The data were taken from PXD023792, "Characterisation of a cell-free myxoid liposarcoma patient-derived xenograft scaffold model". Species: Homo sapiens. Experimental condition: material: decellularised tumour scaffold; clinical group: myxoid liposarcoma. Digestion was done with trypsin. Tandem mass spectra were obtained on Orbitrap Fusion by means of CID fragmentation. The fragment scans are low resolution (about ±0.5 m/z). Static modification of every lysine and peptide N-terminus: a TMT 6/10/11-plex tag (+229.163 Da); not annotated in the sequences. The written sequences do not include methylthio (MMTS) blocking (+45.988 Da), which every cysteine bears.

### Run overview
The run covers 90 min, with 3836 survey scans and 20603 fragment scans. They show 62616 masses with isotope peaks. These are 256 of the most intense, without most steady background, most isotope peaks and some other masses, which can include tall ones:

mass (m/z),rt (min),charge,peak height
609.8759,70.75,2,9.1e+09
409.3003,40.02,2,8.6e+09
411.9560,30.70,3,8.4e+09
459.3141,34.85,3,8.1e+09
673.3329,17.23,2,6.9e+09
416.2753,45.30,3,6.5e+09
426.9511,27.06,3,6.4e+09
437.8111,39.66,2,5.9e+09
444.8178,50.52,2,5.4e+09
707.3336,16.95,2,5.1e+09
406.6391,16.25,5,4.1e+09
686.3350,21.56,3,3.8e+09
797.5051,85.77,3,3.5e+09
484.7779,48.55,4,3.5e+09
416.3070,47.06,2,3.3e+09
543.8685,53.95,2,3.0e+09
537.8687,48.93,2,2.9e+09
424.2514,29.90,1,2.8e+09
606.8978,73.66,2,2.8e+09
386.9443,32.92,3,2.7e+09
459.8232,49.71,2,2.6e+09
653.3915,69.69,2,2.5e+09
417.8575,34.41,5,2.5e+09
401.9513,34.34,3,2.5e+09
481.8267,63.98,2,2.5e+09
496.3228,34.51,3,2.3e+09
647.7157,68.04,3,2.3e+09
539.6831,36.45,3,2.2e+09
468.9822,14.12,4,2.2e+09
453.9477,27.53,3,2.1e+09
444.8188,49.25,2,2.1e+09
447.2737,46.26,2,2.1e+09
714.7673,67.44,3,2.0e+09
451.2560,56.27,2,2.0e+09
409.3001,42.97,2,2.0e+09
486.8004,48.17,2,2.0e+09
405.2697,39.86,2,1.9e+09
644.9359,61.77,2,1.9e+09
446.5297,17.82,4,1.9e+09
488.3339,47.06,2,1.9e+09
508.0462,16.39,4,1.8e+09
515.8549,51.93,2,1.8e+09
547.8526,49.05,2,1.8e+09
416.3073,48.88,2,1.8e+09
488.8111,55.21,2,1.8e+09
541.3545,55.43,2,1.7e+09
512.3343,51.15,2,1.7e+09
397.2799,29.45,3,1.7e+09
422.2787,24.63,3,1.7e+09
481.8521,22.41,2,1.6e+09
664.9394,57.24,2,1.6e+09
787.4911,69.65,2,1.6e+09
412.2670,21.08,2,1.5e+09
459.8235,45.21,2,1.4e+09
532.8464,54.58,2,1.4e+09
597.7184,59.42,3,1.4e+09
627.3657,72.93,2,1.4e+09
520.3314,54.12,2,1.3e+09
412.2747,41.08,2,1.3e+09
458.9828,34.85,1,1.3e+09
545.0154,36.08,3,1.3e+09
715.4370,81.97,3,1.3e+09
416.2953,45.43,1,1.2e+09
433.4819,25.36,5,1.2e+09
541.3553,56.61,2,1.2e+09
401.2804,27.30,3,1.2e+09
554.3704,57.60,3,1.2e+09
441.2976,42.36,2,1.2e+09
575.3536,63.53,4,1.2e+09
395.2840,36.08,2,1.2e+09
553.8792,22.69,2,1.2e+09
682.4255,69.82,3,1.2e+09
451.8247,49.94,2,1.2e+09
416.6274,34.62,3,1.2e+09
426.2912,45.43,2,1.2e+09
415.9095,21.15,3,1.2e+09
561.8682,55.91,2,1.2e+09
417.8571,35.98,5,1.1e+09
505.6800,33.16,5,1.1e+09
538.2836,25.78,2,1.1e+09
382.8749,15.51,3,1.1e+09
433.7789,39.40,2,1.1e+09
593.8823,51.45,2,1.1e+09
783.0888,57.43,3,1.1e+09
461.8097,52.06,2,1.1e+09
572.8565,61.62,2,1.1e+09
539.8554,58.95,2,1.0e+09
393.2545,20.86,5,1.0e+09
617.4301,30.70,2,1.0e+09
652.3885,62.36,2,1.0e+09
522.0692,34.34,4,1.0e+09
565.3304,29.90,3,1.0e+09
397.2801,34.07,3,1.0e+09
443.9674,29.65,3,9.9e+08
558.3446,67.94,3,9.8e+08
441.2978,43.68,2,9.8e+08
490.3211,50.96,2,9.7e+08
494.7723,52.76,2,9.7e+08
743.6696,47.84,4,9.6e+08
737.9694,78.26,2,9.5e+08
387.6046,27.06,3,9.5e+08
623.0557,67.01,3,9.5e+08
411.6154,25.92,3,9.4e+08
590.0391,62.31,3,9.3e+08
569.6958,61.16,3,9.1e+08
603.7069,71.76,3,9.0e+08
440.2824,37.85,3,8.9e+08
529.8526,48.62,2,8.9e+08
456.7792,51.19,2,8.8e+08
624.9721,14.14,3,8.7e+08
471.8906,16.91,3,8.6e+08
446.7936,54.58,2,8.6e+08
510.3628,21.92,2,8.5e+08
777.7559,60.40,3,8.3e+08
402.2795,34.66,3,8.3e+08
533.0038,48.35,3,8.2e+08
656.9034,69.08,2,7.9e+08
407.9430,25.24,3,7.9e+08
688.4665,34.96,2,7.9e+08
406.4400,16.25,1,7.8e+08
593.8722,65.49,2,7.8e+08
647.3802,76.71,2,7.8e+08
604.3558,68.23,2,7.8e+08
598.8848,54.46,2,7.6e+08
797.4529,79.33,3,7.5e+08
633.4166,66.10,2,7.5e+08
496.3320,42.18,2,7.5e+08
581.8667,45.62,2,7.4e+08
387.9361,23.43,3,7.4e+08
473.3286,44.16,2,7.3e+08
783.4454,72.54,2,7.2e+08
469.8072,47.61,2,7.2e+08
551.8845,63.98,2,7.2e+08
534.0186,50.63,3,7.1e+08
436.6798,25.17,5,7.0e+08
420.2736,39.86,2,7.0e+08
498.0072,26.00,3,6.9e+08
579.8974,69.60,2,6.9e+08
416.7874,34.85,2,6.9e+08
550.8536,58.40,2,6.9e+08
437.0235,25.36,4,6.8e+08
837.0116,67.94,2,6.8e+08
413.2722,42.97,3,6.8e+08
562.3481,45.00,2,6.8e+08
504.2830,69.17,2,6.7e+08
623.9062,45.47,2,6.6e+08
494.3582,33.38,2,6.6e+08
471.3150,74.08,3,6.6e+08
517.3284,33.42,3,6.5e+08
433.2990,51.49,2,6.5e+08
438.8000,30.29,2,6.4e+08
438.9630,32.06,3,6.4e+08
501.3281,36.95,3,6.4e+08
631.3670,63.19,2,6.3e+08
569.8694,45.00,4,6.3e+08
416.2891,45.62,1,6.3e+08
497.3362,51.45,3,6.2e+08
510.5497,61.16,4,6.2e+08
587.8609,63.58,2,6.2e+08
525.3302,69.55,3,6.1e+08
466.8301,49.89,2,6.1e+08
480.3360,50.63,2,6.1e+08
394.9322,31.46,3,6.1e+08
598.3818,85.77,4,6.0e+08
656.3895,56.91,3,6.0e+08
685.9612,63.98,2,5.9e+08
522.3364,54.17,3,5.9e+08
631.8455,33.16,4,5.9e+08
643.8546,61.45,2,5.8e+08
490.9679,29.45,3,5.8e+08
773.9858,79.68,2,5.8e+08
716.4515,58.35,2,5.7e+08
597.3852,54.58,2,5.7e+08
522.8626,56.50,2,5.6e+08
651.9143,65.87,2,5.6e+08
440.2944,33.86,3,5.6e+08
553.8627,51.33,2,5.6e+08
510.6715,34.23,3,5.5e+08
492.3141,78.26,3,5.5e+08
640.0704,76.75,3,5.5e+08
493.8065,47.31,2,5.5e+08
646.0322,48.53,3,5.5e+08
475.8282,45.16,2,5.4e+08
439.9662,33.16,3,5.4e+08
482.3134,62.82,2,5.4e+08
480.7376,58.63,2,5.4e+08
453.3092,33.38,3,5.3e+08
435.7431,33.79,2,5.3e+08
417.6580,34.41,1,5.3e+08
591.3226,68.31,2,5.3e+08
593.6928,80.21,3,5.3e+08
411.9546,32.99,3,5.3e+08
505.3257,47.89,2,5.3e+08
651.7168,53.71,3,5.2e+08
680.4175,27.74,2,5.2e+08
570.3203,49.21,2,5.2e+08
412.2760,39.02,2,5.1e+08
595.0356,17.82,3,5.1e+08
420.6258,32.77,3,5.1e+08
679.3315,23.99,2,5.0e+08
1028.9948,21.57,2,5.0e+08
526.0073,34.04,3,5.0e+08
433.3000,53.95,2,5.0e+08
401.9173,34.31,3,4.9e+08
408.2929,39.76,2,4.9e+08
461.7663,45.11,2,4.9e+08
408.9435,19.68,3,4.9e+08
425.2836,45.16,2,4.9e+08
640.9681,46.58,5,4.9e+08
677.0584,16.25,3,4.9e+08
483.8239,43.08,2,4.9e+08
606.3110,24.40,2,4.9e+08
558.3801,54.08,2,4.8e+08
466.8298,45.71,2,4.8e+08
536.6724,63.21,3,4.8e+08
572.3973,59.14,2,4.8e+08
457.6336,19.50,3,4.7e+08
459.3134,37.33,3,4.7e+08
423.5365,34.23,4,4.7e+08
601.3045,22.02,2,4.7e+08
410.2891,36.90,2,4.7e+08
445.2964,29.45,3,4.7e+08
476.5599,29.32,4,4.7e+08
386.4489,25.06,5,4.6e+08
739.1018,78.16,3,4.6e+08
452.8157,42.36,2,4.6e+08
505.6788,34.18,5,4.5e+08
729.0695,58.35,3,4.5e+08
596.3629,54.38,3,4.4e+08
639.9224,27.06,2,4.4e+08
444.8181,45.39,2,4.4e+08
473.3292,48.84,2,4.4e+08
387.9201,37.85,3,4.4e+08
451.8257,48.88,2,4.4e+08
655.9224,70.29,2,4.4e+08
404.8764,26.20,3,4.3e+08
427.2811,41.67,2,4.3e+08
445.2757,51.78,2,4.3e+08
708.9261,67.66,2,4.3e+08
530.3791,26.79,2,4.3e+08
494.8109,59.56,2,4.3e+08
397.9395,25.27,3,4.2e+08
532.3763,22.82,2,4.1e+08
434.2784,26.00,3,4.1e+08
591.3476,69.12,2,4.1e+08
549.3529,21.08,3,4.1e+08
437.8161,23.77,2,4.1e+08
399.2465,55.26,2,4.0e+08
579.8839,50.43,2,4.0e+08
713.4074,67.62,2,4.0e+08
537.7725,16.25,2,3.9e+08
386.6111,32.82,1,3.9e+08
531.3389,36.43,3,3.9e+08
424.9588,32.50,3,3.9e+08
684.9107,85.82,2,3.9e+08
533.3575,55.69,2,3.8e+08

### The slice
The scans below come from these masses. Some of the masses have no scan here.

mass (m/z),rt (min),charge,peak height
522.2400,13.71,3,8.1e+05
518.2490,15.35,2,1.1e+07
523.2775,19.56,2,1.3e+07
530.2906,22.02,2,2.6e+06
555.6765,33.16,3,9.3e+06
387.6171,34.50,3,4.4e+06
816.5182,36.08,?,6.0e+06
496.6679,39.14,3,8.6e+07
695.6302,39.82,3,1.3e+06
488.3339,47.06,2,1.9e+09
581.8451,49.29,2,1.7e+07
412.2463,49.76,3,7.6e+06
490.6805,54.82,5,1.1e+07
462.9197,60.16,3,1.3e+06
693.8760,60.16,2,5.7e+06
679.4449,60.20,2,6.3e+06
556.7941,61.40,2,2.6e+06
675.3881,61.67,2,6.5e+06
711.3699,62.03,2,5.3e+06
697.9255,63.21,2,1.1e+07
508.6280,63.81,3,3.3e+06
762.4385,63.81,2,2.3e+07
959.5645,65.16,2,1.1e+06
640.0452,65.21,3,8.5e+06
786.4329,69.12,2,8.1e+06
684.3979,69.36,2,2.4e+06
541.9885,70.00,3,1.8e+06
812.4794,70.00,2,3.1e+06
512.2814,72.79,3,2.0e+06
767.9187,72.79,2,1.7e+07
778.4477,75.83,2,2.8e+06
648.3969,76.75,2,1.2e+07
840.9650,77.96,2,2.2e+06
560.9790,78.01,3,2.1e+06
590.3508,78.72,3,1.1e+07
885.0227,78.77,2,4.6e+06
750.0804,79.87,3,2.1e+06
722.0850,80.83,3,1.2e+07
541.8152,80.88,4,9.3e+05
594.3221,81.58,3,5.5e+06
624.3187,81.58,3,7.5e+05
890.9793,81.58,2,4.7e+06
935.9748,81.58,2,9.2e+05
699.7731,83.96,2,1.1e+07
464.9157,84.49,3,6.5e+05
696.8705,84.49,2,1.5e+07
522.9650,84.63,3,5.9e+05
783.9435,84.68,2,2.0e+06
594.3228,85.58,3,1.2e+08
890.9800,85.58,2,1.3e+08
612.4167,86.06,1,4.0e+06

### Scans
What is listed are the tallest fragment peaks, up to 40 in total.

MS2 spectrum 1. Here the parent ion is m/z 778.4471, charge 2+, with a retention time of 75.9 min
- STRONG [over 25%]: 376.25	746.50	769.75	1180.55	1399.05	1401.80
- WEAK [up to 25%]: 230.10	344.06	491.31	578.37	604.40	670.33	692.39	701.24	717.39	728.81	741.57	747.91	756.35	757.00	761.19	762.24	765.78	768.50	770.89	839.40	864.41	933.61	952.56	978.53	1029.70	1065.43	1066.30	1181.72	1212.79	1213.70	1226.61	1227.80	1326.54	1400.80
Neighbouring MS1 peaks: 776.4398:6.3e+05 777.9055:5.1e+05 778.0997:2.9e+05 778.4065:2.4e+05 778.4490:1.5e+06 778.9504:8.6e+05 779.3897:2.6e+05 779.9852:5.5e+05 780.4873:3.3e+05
Identified fragments:
376.25	y1 +K
604.40	y3 +LD
717.39	y4 +I
864.41	y5 +F
978.53	y6 +N
1212.79	y8 +FS
344.06	b1 +N
578.37	b3 +FS
692.39	b4 +N
839.40	b5 +F
952.56	b6 +I
1180.55	b8 +LD
491.31	y2 or b2
1065.43	b7 or y7
769.75	parent-H2O 2+
1181.72	b8 M+1
1213.70	y8 M+1
Proposed peptide: NFSNFILDK (firm)

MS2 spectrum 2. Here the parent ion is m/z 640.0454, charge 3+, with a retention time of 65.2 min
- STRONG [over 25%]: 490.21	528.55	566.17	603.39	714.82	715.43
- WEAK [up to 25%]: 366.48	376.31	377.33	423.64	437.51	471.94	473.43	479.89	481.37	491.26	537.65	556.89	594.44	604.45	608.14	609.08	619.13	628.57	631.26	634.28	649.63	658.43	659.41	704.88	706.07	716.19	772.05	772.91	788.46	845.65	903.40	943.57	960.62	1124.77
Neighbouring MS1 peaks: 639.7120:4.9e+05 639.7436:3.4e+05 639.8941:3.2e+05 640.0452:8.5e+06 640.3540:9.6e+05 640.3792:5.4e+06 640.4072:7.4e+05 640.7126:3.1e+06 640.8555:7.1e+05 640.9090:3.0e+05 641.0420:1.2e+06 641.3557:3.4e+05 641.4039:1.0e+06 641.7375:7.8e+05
Identified fragments:
376.31	y1 +K
490.21	y2 +N
603.39	y3 +I
788.46	y5 +GQ
479.89	y7 2+ +LG
608.14	y10 2+ +LGS
437.51	b6 2+
960.62	b7 +S
537.65	b8 2+ +L
566.17	b9 2+ +G
594.44	b10 2+ +G
658.43	b11 2+ +Q
714.82	b12 2+ +I
772.05	b13 2+ +N
943.57	b7-NH3
471.94	b7-H2O 2+
556.89	b9-H2O 2+
706.07	b12-H2O 2+
528.55	b8-H2O 2+ or a3
845.65	y6 or a6
634.28	parent-H2O 3+
491.26	y2 M+1
604.45	y3 M+1
Proposed peptide: VVQM[Oxidation]LGSLGGQINK (firm)

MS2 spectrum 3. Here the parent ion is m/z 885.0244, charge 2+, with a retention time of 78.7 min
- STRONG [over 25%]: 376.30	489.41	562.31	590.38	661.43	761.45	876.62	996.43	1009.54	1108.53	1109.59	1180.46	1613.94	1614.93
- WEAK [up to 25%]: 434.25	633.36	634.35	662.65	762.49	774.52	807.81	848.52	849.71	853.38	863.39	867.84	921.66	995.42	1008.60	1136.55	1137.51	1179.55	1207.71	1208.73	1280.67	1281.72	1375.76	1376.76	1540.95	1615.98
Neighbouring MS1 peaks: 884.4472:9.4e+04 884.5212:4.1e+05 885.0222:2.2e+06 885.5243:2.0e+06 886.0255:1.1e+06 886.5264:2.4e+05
Identified fragments:
376.30	y1 +K
489.41	y2 +L
590.38	y3 +T
661.43	y4 +A
774.52	y5 +I
921.66	y6 +F
1008.60	y7 +S
1136.55	y8 +Q
1207.71	y9 +A
434.25	b2 +GF
562.31	b3 +Q
633.36	b4 +A
761.45	b5 +Q
848.52	b6 +S
995.42	b7 +F
1108.53	b8 +I
1179.55	b9 +A
1280.67	b10 +T
1375.76	b11-H2O
1376.76	b11-NH3
634.35	b4 M+1
1208.73	y9 M+1
Proposed peptide: GFQAQSFIATLK (firm)

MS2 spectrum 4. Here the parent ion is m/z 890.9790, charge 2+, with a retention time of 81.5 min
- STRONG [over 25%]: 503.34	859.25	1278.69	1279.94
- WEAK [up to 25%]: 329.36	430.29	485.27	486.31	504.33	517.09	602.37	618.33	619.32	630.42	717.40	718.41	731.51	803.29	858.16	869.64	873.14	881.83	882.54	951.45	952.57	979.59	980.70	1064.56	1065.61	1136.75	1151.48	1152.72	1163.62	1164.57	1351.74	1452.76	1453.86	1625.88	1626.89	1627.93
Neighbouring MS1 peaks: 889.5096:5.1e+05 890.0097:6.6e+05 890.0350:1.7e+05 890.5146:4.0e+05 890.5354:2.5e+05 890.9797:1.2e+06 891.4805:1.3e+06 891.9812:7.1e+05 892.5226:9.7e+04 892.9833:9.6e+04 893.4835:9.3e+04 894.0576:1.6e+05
Identified fragments:
503.34	y4
618.33	y5 +D
717.40	y6 +V
979.59	y8 +CL
1151.48	y10 +TA
1351.74	y12 +SL
1452.76	y13 +T
329.36	b1 +V
430.29	b2 +T
630.42	b4 +SL
731.51	b5 +T
951.45	b7 +AC
1064.56	b8 +L
1163.62	b9 +V
1278.69	b10 +D
485.27	y4-H2O
602.37	a4
504.33	y4 M+1
619.32	y5 M+1
1453.86	y13 M+1
Proposed peptide: VTSLTACLVDQSLR (firm)

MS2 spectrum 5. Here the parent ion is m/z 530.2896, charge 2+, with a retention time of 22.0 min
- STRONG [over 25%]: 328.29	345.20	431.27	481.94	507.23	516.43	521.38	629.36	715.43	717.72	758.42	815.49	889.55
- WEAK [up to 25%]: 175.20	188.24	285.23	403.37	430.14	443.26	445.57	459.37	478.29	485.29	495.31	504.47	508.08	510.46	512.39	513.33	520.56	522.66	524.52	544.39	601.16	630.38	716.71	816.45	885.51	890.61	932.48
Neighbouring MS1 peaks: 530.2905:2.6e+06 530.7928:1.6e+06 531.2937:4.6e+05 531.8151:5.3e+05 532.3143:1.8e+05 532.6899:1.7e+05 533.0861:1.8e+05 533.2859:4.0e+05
Identified fragments: nothing assigned
Proposed peptide: no reliable match

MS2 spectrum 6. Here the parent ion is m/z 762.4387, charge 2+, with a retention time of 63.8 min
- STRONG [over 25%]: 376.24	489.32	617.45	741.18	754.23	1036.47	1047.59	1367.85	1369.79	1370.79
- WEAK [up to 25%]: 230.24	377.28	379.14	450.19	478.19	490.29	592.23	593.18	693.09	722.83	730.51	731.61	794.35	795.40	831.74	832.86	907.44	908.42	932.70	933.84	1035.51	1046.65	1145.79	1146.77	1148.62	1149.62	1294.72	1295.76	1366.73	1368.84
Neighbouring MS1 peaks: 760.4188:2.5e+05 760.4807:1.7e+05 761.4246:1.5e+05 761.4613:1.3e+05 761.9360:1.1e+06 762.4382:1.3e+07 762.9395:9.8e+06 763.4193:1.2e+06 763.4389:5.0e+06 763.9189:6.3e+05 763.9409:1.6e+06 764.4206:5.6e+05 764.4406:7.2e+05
Identified fragments:
376.24	y1 +K
489.32	y2 +I
617.45	y3 +Q
730.51	y4 +L
932.70	y6 +TT
1046.65	y7 +N
1145.79	y8 +V
379.14	b1 +C
478.19	b2 +V
592.23	b3 +N
794.35	b5 +TT
907.44	b6 +L
1035.51	b7 +Q
1148.62	b8 +I
450.19	a2
754.23	parent-NH3 2+
377.28	y1 M+1
490.29	y2 M+1
795.40	b5 M+1
Proposed peptide: CVNTTLQIK (firm)

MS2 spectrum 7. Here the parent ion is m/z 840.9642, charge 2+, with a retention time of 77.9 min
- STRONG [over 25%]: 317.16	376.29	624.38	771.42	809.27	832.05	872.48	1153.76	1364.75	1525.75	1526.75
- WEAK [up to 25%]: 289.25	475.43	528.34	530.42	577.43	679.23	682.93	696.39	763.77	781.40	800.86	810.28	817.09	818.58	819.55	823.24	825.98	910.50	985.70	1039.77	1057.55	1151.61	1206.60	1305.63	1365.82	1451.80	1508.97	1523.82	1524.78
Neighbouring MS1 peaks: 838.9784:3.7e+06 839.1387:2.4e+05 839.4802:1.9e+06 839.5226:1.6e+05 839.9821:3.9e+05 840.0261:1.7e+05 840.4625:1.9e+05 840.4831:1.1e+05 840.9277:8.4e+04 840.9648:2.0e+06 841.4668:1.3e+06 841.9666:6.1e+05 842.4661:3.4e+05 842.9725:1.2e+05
Identified fragments:
376.29	y1 +K
475.43	y2 +V
624.38	y3 +C
771.42	y4 +F
872.48	y5 +T
985.70	y6 +L
1153.76	y8 +PA
577.43	y8 2+
1364.75	y10 +PN
682.93	y10 2+
317.16	b1 +S
528.34	b3 +PN
696.39	b5 +PA
910.50	b7 +LT
1057.55	b8 +F
1206.60	b9 +C
1305.63	b10 +V
679.23	b5-NH3
1039.77	b8-H2O
289.25	a1
781.40	a6
832.05	parent-H2O 2+
1365.82	y10 M+1
Proposed peptide: SPNPALTFCVK (firm)

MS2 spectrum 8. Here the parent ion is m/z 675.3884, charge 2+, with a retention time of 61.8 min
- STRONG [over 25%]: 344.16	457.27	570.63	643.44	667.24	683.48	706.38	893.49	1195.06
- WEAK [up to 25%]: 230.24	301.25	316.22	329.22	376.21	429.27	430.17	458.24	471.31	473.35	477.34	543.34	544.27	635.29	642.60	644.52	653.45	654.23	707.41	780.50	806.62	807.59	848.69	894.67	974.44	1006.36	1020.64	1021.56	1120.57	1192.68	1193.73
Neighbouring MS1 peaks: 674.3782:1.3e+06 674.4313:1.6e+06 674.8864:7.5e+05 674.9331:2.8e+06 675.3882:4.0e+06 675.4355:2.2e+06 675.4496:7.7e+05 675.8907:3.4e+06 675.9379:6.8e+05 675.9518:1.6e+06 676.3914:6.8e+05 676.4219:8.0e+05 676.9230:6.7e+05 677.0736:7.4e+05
Identified fragments:
376.21	y1 +K
477.34	y2 +T
893.49	y6
1006.36	y7 +I
344.16	b1 +N
457.27	b2 +I
974.44	b7
316.22	a1
429.27	a2
667.24	parent-NH3 2+
458.24	b2 M+1
894.67	y6 M+1
Proposed peptide: NIPCAVTK (good)

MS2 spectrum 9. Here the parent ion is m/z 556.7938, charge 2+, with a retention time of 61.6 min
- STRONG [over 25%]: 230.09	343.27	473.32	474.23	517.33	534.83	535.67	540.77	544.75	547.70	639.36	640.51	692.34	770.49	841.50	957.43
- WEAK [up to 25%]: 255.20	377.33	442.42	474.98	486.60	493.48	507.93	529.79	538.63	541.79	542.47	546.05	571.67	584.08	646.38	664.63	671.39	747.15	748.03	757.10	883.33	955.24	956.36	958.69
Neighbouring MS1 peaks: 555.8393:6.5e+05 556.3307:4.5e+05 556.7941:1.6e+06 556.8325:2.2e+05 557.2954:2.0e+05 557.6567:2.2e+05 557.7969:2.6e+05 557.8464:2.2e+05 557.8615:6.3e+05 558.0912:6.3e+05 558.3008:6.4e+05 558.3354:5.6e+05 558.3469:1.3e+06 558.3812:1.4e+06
Identified fragments:
584.08	y4
671.39	y5 +S
770.49	y6 +V
343.27	b1 +L
442.42	b2 +V
692.34	b4 +SY
841.50	b5 +C
255.20	y2-NH3
547.70	parent-H2O 2+
Proposed peptide: LVSYCPR (firm)

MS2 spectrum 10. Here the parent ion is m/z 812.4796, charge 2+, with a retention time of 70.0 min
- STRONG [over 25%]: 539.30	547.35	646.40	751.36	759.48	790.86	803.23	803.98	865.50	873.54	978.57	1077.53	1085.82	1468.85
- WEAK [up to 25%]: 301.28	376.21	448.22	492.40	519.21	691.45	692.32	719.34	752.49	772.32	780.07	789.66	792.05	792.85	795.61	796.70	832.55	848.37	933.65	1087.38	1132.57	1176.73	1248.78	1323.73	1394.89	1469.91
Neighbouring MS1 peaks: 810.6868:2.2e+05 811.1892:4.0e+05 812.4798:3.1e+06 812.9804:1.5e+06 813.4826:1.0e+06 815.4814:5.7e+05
Identified fragments:
376.21	y1 +K
539.30	y2 +Y
751.36	y4 +PD
865.50	y5 +N
978.57	y6 +L
1077.53	y7 +V
1176.73	y8 +V
1323.73	y9 +F
301.28	b1 +A
448.22	b2 +F
547.35	b3 +V
646.40	b4 +V
759.48	b5 +L
873.54	b6 +N
1248.78	b9 +PDY
848.37	y5-NH3
519.21	a3
803.23	parent-H2O 2+
752.49	y4 M+1
Proposed peptide: AFVVLNPDYK (firm)

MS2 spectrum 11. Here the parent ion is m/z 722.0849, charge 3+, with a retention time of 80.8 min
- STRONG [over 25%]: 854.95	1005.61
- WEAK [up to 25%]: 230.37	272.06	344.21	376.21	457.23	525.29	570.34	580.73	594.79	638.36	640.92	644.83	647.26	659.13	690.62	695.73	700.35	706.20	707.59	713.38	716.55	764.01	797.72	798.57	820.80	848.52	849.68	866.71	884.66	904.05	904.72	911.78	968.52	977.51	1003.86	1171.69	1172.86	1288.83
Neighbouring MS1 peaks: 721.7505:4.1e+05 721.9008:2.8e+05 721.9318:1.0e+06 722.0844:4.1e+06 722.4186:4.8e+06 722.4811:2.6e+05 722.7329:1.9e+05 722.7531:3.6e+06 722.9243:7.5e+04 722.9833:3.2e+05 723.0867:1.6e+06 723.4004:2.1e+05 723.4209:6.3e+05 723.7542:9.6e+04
Identified fragments:
525.29	y2 +CK
638.36	y3 +I
848.52	y5 +PI
977.51	y6 +E
640.92	y8 2+ +FR
690.62	y9 2+ +V
797.72	y12 2+ +GGT
854.95	y13 2+ +L
344.21	b1 +N
457.23	b2 +I
570.34	b3 +L
884.66	b7
594.79	b9 2+ +FR
659.13	b10 2+ +E
707.59	b11 2+ +P
764.01	b12 2+ +I
849.68	y5 M+1
Proposed peptide: NILGGTVFREPIICK (firm)

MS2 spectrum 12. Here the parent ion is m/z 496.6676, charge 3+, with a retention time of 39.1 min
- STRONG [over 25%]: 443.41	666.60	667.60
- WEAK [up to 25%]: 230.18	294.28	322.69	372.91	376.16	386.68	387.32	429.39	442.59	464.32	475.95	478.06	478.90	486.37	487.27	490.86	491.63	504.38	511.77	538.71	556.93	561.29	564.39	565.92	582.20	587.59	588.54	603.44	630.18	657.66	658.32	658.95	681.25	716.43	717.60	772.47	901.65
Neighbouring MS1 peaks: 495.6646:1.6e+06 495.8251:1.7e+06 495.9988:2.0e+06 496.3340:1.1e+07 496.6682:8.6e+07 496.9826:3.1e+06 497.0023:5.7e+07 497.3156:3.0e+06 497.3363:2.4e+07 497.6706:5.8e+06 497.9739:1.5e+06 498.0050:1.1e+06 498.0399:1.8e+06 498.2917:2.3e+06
Identified fragments:
376.16	y1 +K
504.38	y2 +Q
603.44	y3 +V
716.43	y4 +L
901.65	y6 +GQ
386.68	b3 2+ +KGQ
443.41	b4 2+ +L
556.93	b6 2+ +VQ
487.27	y2-NH3
490.86	parent-H2O 3+
717.60	y4 M+1
Proposed peptide: KGQLVQK (firm)

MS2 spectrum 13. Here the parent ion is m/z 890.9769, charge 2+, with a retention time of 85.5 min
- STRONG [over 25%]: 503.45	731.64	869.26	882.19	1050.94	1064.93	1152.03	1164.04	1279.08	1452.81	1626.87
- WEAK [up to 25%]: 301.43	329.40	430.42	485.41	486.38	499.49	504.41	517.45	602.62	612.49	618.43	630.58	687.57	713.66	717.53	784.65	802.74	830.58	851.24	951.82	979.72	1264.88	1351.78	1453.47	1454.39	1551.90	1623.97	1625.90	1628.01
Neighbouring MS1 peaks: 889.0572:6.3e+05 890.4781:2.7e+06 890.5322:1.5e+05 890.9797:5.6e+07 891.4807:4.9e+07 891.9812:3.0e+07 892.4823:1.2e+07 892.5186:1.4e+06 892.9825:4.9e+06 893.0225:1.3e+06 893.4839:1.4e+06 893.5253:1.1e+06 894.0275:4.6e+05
The same precursor as scan 4, but 4 min later. Recurring here: scan 4's b9, b10, y4, y5, y6, y8, y12 and y13.
Identified fragments:
503.45	y4
618.43	y5 +D
717.53	y6 +V
830.58	y7 +L
979.72	y8 +C
1050.94	y9 +A
1152.03	y10 +T
1264.88	y11 +L
1351.78	y12 +S
1452.81	y13 +T
329.40	b1 +V
430.42	b2 +T
517.45	b3 +S
630.58	b4 +L
731.64	b5 +T
802.74	b6 +A
951.82	b7 +C
1064.93	b8 +L
1164.04	b9 +V
1279.08	b10 +D
485.41	y4-H2O
499.49	b3-H2O
612.49	b4-H2O
713.66	b5-H2O
784.65	b6-H2O
301.43	a1
602.62	a4
882.19	parent-H2O 2+
504.41	y4 M+1
Proposed peptide: VTSLTACLVDQSLR (firm)

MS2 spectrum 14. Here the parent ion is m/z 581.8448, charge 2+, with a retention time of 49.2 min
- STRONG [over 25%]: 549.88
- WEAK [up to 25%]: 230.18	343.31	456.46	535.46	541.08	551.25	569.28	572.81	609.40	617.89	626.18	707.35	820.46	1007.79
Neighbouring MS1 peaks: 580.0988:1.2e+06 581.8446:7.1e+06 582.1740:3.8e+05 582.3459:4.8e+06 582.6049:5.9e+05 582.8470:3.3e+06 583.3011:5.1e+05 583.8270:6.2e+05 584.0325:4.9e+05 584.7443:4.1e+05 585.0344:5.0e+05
Identified fragments:
820.46	y8
343.31	b1 +I
456.46	b2 +I
569.28	b3 +L
609.40	b4-NH3
572.81	parent-H2O 2+
Proposed peptide: IILGGSM[Oxidation]AR (good)

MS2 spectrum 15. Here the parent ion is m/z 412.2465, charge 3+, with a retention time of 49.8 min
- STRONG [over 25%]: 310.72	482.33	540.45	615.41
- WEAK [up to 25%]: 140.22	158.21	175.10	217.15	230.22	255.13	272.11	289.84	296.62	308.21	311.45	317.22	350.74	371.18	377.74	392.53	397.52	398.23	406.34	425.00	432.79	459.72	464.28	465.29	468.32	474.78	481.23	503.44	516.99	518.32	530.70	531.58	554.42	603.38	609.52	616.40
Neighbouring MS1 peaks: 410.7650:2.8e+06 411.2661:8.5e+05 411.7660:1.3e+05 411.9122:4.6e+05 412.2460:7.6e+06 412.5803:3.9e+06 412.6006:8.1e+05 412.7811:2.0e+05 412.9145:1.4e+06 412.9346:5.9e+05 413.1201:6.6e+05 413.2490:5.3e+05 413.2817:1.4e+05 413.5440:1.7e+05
Identified fragments:
175.10	y1 +R
272.11	y2 +P
371.18	y3 +V
518.32	y4 +F
615.41	y5 +P
308.21	y5 2+
459.72	y7 2+ +FR
317.22	b1 +S
464.28	b2 +F
310.72	b3 2+ +R
432.79	b5 2+ +PF
482.33	b6 2+ +V
255.13	y2-NH3
603.38	b3-NH3
406.34	parent-H2O 3+
465.29	b2 M+1
616.40	y5 M+1
Proposed peptide: SFRPFVPR (firm)

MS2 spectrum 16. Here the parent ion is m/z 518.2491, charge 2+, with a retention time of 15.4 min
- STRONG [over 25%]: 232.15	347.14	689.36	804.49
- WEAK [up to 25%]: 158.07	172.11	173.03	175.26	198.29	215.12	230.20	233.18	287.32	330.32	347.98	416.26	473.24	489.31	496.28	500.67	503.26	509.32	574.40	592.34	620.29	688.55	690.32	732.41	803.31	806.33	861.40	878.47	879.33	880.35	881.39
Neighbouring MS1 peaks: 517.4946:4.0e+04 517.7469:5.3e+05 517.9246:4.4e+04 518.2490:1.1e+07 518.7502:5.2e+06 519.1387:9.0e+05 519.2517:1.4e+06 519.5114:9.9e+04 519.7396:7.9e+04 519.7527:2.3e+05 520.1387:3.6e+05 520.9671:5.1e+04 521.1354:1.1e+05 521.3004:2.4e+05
Identified fragments:
175.26	y1 +R
232.15	y2 +G
347.14	y3 +D
620.29	y6 +TGD
416.26	b2 +GE
689.36	b5 +TGD
804.49	b6 +D
861.40	b7 +G
158.07	y1-NH3
215.12	y2-NH3
489.31	a3
509.32	parent-H2O 2+
690.32	b5 M+1
Proposed peptide: GETGDDGR (firm)

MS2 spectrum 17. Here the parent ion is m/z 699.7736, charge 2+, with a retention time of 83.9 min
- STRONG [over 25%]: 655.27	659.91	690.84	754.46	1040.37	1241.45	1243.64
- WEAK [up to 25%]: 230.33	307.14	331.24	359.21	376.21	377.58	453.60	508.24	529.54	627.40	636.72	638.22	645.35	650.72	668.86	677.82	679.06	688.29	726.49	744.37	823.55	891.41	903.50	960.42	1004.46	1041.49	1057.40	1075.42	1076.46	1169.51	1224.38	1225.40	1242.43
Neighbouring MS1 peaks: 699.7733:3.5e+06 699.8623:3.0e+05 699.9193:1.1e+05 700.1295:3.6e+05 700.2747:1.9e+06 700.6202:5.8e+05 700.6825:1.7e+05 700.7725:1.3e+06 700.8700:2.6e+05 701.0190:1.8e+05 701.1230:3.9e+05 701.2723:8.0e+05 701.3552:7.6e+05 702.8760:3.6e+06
Identified fragments:
645.35	y5
744.37	y6 +V
891.41	y7 +F
1040.37	y8 +C
359.21	b1 +E
508.24	b2 +C
655.27	b3 +F
754.46	b4 +V
903.50	b5 +C
1004.46	b6 +T
1075.42	b7 +A
1224.38	b8 +C
307.14	y2-NH3
1057.40	b7-H2O
331.24	a1
690.84	parent-H2O 2+
1041.49	y8 M+1
1076.46	b7 M+1
1225.40	b8 M+1
Proposed peptide: ECFVCTACR (firm)

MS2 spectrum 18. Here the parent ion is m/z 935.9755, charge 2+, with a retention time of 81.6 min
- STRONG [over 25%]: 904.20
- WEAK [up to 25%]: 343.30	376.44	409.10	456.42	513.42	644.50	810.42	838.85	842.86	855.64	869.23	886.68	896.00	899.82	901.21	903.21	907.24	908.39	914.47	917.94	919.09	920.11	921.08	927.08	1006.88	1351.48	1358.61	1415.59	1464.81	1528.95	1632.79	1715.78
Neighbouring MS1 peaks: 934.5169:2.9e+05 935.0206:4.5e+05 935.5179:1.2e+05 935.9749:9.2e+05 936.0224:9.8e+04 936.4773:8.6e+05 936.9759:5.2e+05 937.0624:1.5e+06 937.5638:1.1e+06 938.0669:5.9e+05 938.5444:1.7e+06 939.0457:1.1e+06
Identified fragments:
914.47	y8
1415.59	y13
343.30	b1 +L
456.42	b2 +L
513.42	b3 +G
927.08	parent-H2O 2+
Proposed peptide: LLGPTVM[Oxidation]LGGCEFSR (good)

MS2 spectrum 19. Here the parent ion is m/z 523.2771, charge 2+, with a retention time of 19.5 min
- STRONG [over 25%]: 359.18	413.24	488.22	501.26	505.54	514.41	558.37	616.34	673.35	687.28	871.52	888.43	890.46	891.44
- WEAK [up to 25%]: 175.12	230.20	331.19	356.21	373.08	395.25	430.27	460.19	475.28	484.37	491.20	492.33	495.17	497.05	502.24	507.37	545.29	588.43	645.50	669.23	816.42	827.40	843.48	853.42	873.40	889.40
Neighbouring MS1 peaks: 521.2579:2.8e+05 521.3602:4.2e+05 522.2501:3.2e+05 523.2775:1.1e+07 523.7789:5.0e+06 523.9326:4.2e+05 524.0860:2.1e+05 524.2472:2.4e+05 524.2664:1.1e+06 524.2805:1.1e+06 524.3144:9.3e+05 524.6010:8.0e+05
Identified fragments:
175.12	y1 +R
373.08	y3 +PT
430.27	y4 +G
501.26	y5 +A
558.37	y6 +G
687.28	y7 +E
359.18	b1 +E
488.22	b2 +E
545.29	b3 +G
616.34	b4 +A
673.35	b5 +G
871.52	b7 +PT
356.21	y3-NH3
413.24	y4-NH3
669.23	y7-H2O
853.42	b7-H2O
331.19	a1
460.19	a2
843.48	a7
514.41	parent-H2O 2+
502.24	y5 M+1
Proposed peptide: EEGAGPTR (firm)

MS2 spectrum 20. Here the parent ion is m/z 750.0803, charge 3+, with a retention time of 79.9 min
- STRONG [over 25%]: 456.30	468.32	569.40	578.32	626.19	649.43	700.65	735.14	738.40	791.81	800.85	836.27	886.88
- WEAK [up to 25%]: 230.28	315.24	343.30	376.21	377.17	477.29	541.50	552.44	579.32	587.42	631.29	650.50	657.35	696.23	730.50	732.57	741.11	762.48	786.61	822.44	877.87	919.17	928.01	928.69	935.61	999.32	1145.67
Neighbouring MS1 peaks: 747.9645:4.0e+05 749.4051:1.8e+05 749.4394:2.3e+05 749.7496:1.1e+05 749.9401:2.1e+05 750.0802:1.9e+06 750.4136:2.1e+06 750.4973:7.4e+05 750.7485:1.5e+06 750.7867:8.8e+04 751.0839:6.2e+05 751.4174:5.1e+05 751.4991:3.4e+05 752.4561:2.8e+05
Identified fragments:
376.21	y1 +K
477.29	y2 +T
578.32	y3 +T
649.43	y4 +A
762.48	y5 +L
1145.67	y8 +FCS
657.35	y10 2+ +PA
935.61	b6
468.32	b6 2+
552.44	b8 2+ +PA
626.19	b9 2+ +F
700.65	b10 2+ +C
800.85	b12 2+ +SL
836.27	b13 2+ +A
886.88	b14 2+ +T
631.29	y4-H2O
928.01	b15-H2O 2+
877.87	b14-H2O 2+ or b14-NH3 2+
579.32	y3 M+1
650.50	y4 M+1
Proposed peptide: VELLHNPAFCSLATTK (firm)

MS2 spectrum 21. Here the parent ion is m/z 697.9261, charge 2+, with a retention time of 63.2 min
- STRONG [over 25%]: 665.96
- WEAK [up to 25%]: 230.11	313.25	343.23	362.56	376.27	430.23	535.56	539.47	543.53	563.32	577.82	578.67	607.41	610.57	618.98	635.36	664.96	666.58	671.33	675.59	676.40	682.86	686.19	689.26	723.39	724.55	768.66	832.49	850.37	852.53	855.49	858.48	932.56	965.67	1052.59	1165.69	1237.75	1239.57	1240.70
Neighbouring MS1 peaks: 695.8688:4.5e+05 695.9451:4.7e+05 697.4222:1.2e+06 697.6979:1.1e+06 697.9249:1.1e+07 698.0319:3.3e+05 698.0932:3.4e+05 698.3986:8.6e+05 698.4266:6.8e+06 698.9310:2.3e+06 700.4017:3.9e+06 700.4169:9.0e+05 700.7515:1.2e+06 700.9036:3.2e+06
Identified fragments:
376.27	y1 +K
610.57	y3 +FS
724.55	y4 +N
852.53	y5 +Q
965.67	y6 +I
1052.59	y7 +S
343.23	b1 +L
430.23	b2 +S
543.53	b3 +I
671.33	b4 +Q
932.56	b6 +NF
689.26	parent-H2O 2+
Proposed peptide: LSIQNFSK (firm)

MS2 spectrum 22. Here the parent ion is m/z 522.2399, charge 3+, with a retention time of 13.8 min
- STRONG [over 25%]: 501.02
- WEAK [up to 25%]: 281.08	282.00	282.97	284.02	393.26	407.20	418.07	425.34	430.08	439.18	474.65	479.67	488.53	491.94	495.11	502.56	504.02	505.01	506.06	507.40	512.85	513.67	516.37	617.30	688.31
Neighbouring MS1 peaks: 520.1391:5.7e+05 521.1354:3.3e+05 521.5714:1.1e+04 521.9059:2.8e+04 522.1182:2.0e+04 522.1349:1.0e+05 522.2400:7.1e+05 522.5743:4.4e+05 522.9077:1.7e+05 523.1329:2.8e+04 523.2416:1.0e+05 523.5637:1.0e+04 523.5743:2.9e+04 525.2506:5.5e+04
Identified fragments:
617.30	y5
688.31	y6 +A
506.06	b2 +EM[Oxidation]
439.18	b5 2+ +M[Oxidation]SH
516.37	parent-H2O 3+
Proposed peptide: EM[Oxidation]M[Oxidation]SHAEGQQR (good)

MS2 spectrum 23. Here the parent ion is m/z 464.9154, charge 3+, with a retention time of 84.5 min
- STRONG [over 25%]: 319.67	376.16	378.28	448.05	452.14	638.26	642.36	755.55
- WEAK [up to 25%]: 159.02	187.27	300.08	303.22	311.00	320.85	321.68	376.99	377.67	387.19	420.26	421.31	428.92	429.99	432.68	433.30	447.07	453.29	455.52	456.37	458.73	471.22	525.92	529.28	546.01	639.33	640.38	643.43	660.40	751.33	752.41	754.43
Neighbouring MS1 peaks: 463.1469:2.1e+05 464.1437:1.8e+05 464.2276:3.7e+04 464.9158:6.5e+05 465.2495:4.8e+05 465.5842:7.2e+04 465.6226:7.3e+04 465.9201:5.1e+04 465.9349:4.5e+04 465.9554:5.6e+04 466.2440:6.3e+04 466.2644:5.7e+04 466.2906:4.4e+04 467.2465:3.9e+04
Identified fragments:
303.22	y2 +QR
452.14	y3 +C
638.26	y4 +W
319.67	y4 2+
751.33	y5 +L
376.16	y5 2+
432.68	y6 2+ +L
529.28	b3 +EGL
642.36	b4 +L
321.68	b4 2+
755.55	b5 +L
378.28	b5 2+
471.22	b6 2+ +W
546.01	b7 2+ +C
159.02	immonium W
453.29	y3 M+1
639.33	y4 M+1
643.43	b4 M+1
752.41	y5 M+1
Proposed peptide: EGLLLWCQR (firm)

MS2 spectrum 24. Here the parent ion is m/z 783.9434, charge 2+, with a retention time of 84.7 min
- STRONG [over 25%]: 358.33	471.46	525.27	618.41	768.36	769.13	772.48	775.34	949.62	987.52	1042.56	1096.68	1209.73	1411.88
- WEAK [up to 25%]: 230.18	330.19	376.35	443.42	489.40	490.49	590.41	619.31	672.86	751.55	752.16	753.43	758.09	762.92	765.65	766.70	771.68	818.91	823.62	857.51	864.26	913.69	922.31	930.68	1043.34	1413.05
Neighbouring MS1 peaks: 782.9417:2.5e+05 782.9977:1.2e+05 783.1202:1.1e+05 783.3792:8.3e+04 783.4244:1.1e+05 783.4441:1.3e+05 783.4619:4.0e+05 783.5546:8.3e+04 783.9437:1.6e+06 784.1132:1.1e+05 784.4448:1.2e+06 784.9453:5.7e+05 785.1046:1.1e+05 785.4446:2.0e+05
Identified fragments:
376.35	y1 +K
525.27	y2 +C
753.43	y4 +LD
949.62	y6 +PV
1096.68	y7 +F
1209.73	y8 +I
358.33	b1 +Q
471.46	b2 +I
618.41	b3 +F
1042.56	b7
330.19	a1
443.42	a2
590.41	a3
775.34	parent-H2O 2+
619.31	b3 M+1
Proposed peptide: QIFPVLDCK (firm)

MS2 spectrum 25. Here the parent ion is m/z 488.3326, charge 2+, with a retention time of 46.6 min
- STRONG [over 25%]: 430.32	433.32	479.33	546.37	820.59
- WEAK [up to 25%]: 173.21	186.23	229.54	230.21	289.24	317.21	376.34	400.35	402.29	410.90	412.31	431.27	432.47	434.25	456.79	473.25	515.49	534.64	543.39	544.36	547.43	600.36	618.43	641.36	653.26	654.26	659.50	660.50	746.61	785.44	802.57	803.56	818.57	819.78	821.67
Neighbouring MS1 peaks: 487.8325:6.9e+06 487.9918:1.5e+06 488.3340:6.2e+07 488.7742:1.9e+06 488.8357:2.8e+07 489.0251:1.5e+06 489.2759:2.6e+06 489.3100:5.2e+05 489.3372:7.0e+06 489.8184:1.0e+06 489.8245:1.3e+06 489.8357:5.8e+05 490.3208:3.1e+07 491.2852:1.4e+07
Identified fragments: nothing assigned
Proposed peptide: not identified

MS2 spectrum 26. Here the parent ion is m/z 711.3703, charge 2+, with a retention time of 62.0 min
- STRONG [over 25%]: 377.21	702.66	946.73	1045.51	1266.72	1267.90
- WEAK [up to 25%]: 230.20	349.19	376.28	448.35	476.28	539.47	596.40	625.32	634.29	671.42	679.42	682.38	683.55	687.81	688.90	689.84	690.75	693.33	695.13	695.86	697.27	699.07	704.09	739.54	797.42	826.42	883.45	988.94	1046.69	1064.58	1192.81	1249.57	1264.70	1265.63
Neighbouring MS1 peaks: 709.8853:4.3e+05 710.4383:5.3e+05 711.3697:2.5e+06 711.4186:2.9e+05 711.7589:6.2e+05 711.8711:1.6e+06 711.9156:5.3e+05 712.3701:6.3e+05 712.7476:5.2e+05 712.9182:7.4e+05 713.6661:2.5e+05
Identified fragments:
376.28	y1 +K
539.47	y2 +Y
596.40	y3 +G
683.55	y4 +S
797.42	y5 +N
946.73	y6 +C
1045.51	y7 +V
377.21	b1 +F
476.28	b2 +V
625.32	b3 +C
739.54	b4 +N
826.42	b5 +S
883.45	b6 +G
349.19	a1
448.35	a2
702.66	parent-H2O 2+
1046.69	y7 M+1
Proposed peptide: FVCNSGYK (firm)

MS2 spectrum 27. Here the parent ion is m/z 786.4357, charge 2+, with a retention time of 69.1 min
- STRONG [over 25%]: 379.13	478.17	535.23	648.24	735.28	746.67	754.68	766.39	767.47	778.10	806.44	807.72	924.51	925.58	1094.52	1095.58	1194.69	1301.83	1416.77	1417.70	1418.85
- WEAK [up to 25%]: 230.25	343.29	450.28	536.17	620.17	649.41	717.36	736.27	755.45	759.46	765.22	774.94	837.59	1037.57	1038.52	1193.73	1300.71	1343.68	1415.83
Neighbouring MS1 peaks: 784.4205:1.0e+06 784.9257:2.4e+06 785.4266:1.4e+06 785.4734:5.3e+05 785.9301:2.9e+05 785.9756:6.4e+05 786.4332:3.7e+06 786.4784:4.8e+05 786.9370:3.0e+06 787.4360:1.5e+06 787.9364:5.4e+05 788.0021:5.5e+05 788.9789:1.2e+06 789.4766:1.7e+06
Identified fragments:
766.39	y7
837.59	y8 +A
924.51	y9 +S
1037.57	y10 +L
1094.52	y11 +G
1193.73	y12 +V
379.13	b1 +C
478.17	b2 +V
535.23	b3 +G
648.24	b4 +L
735.28	b5 +S
806.44	b6 +A
1300.71	b11
717.36	b5-H2O
450.28	a2
620.17	a4
649.41	b4 M+1
736.27	b5 M+1
767.47	y7 M+1
Proposed peptide: CVGLSAPQLGVPR (firm)

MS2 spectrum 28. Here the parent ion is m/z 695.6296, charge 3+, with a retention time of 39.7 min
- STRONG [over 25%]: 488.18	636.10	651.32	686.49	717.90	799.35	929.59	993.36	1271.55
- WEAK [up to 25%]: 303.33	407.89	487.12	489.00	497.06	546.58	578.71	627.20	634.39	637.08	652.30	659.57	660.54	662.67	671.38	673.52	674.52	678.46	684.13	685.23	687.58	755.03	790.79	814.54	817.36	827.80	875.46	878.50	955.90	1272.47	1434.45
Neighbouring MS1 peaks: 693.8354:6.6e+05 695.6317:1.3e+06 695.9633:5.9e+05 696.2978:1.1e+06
Identified fragments:
303.33	y2 +QR
488.18	y4 +GQ
651.32	y5 +Y
814.54	y6 +Y
407.89	y6 2+
929.59	y7 +D
546.58	y8 2+ +Y
487.12	b2 +QE
634.39	b3 +M[Oxidation]
878.50	b5 +ED
993.36	b6 +D
578.71	b7 2+ +Y
1271.55	b8 +D
636.10	b8 2+
1434.45	b9 +Y
717.90	b9 2+
799.35	b10 2+ +Y
827.80	b11 2+ +G
955.90	b13 2+ +QQ
627.20	b8-H2O 2+
489.00	y4 M+1
652.30	y5 M+1
1272.47	b8 M+1
Proposed peptide: QEM[Oxidation]EDDYDYYGQQR (firm)

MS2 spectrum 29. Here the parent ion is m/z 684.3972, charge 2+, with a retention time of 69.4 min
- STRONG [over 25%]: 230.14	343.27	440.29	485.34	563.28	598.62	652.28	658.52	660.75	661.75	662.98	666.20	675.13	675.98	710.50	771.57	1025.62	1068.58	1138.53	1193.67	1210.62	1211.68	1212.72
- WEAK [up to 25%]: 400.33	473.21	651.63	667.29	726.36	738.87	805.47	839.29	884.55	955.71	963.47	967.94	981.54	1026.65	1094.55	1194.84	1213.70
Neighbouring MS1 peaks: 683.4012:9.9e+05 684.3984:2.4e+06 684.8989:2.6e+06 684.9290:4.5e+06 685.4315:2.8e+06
Identified fragments:
658.52	y6
805.47	y7 +F
1025.62	y9 +GY
343.27	b1 +L
400.33	b2 +G
563.28	b3 +Y
710.50	b4 +F
981.54	b7 +PSS
1094.55	b8 +I
1193.67	b9 +V
963.47	b7-H2O
675.13	parent-H2O 2+
1026.65	y9 M+1
1194.84	b9 M+1
Proposed peptide: LGYFPSSIVR (firm)

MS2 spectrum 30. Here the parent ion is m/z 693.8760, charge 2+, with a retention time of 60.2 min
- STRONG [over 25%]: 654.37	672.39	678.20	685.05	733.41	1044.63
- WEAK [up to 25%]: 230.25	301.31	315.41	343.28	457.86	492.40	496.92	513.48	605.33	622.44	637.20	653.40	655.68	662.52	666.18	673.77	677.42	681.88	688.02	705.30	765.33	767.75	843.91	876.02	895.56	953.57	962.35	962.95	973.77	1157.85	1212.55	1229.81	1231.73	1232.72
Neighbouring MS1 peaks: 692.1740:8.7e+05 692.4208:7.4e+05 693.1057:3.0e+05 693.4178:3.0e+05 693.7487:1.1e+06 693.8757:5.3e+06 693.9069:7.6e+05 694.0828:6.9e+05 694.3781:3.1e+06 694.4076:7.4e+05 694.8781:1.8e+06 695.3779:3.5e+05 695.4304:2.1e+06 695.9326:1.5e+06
Identified fragments:
654.37	y6
895.56	y8 +LQ
1044.63	y9 +C
343.28	b1 +I
492.40	b2 +C
605.33	b3 +L
733.41	b4 +Q
1212.55	b9
765.33	y7-NH3
315.41	a1
705.30	a4
685.05	parent-H2O 2+
Proposed peptide: ICLQPPPTSR (firm)

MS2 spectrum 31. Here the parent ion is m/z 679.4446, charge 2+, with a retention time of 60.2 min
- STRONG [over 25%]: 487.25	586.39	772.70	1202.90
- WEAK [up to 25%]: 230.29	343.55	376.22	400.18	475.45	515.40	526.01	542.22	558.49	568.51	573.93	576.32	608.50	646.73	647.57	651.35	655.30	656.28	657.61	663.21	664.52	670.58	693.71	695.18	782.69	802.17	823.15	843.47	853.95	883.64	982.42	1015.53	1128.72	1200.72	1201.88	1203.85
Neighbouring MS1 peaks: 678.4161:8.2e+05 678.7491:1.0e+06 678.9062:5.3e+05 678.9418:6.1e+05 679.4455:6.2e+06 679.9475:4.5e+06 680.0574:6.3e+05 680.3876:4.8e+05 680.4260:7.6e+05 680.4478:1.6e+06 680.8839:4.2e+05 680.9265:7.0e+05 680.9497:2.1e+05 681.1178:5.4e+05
Identified fragments:
376.22	y1 +K
475.45	y2 +V
576.32	y3 +T
772.70	y5 +PV
1015.53	y8 +GSV
400.18	b2 +LG
487.25	b3 +S
586.39	b4 +V
782.69	b6 +PV
883.64	b7 +T
982.42	b8 +V
657.61	y4-H2O
568.51	b4-H2O
655.30	a5
558.49	y3-H2O or a4
670.58	parent-H2O 2+
Proposed peptide: LGSVPVTVK (firm)

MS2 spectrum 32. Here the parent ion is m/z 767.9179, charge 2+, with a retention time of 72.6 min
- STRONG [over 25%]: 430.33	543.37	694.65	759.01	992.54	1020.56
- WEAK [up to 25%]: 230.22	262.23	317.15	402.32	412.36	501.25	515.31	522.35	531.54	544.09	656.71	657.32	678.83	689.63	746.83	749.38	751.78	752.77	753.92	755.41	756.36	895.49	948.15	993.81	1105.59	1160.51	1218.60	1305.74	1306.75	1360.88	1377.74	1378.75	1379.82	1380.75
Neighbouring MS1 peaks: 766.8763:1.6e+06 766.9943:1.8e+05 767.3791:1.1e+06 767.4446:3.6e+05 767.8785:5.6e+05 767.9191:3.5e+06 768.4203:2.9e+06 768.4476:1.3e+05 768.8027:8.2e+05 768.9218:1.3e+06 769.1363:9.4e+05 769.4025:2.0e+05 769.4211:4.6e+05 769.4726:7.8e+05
Identified fragments:
262.23	y2 +SR
895.49	y8
992.54	y9 +P
1105.59	y10 +L
1218.60	y11 +L
317.15	b1 +S
430.33	b2 +L
543.37	b3 +L
1160.51	b9
1360.88	b11 +IS
412.36	b2-H2O
402.32	a2
515.31	a3
759.01	parent-H2O 2+
Proposed peptide: SLLPGCQSVISR (firm)

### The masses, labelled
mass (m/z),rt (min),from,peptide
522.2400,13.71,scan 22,EM[Oxidation]M[Oxidation]SHAEGQQR
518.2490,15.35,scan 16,GETGDDGR
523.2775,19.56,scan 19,EEGAGPTR
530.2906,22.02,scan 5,not assigned
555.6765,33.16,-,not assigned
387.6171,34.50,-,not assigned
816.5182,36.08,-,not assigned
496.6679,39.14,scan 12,KGQLVQK
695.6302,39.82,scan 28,QEM[Oxidation]EDDYDYYGQQR
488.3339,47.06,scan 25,not assigned
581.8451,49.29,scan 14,IILGGSM[Oxidation]AR
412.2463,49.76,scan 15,SFRPFVPR
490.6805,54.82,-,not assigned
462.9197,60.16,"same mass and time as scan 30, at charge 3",ICLQPPPTSR
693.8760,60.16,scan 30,ICLQPPPTSR
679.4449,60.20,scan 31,LGSVPVTVK
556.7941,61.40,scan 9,LVSYCPR
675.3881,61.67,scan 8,NIPCAVTK
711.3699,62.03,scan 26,FVCNSGYK
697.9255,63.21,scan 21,LSIQNFSK
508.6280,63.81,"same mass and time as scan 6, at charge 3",CVNTTLQIK
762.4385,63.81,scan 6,CVNTTLQIK
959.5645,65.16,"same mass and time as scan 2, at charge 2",VVQM[Oxidation]LGSLGGQINK
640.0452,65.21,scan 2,VVQM[Oxidation]LGSLGGQINK
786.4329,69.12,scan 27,CVGLSAPQLGVPR
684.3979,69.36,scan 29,LGYFPSSIVR
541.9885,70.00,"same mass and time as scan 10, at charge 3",AFVVLNPDYK
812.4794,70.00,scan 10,AFVVLNPDYK
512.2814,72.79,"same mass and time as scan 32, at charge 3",SLLPGCQSVISR
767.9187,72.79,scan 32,SLLPGCQSVISR
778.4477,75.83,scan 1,NFSNFILDK
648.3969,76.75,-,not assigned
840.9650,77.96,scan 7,SPNPALTFCVK
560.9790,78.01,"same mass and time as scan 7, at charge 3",SPNPALTFCVK
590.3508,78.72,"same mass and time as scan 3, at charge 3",GFQAQSFIATLK
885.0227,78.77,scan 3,GFQAQSFIATLK
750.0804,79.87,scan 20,VELLHNPAFCSLATTK
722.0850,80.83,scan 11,NILGGTVFREPIICK
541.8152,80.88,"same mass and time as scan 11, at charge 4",NILGGTVFREPIICK
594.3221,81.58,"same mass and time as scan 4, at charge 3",VTSLTACLVDQSLR
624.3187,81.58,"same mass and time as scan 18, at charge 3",LLGPTVM[Oxidation]LGGCEFSR
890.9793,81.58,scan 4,VTSLTACLVDQSLR
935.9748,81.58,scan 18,LLGPTVM[Oxidation]LGGCEFSR
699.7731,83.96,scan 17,ECFVCTACR
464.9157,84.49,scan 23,EGLLLWCQR
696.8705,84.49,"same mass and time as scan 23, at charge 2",EGLLLWCQR
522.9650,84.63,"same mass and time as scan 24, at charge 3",QIFPVLDCK
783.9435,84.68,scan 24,QIFPVLDCK
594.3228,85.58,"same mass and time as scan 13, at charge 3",VTSLTACLVDQSLR
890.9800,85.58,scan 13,VTSLTACLVDQSLR
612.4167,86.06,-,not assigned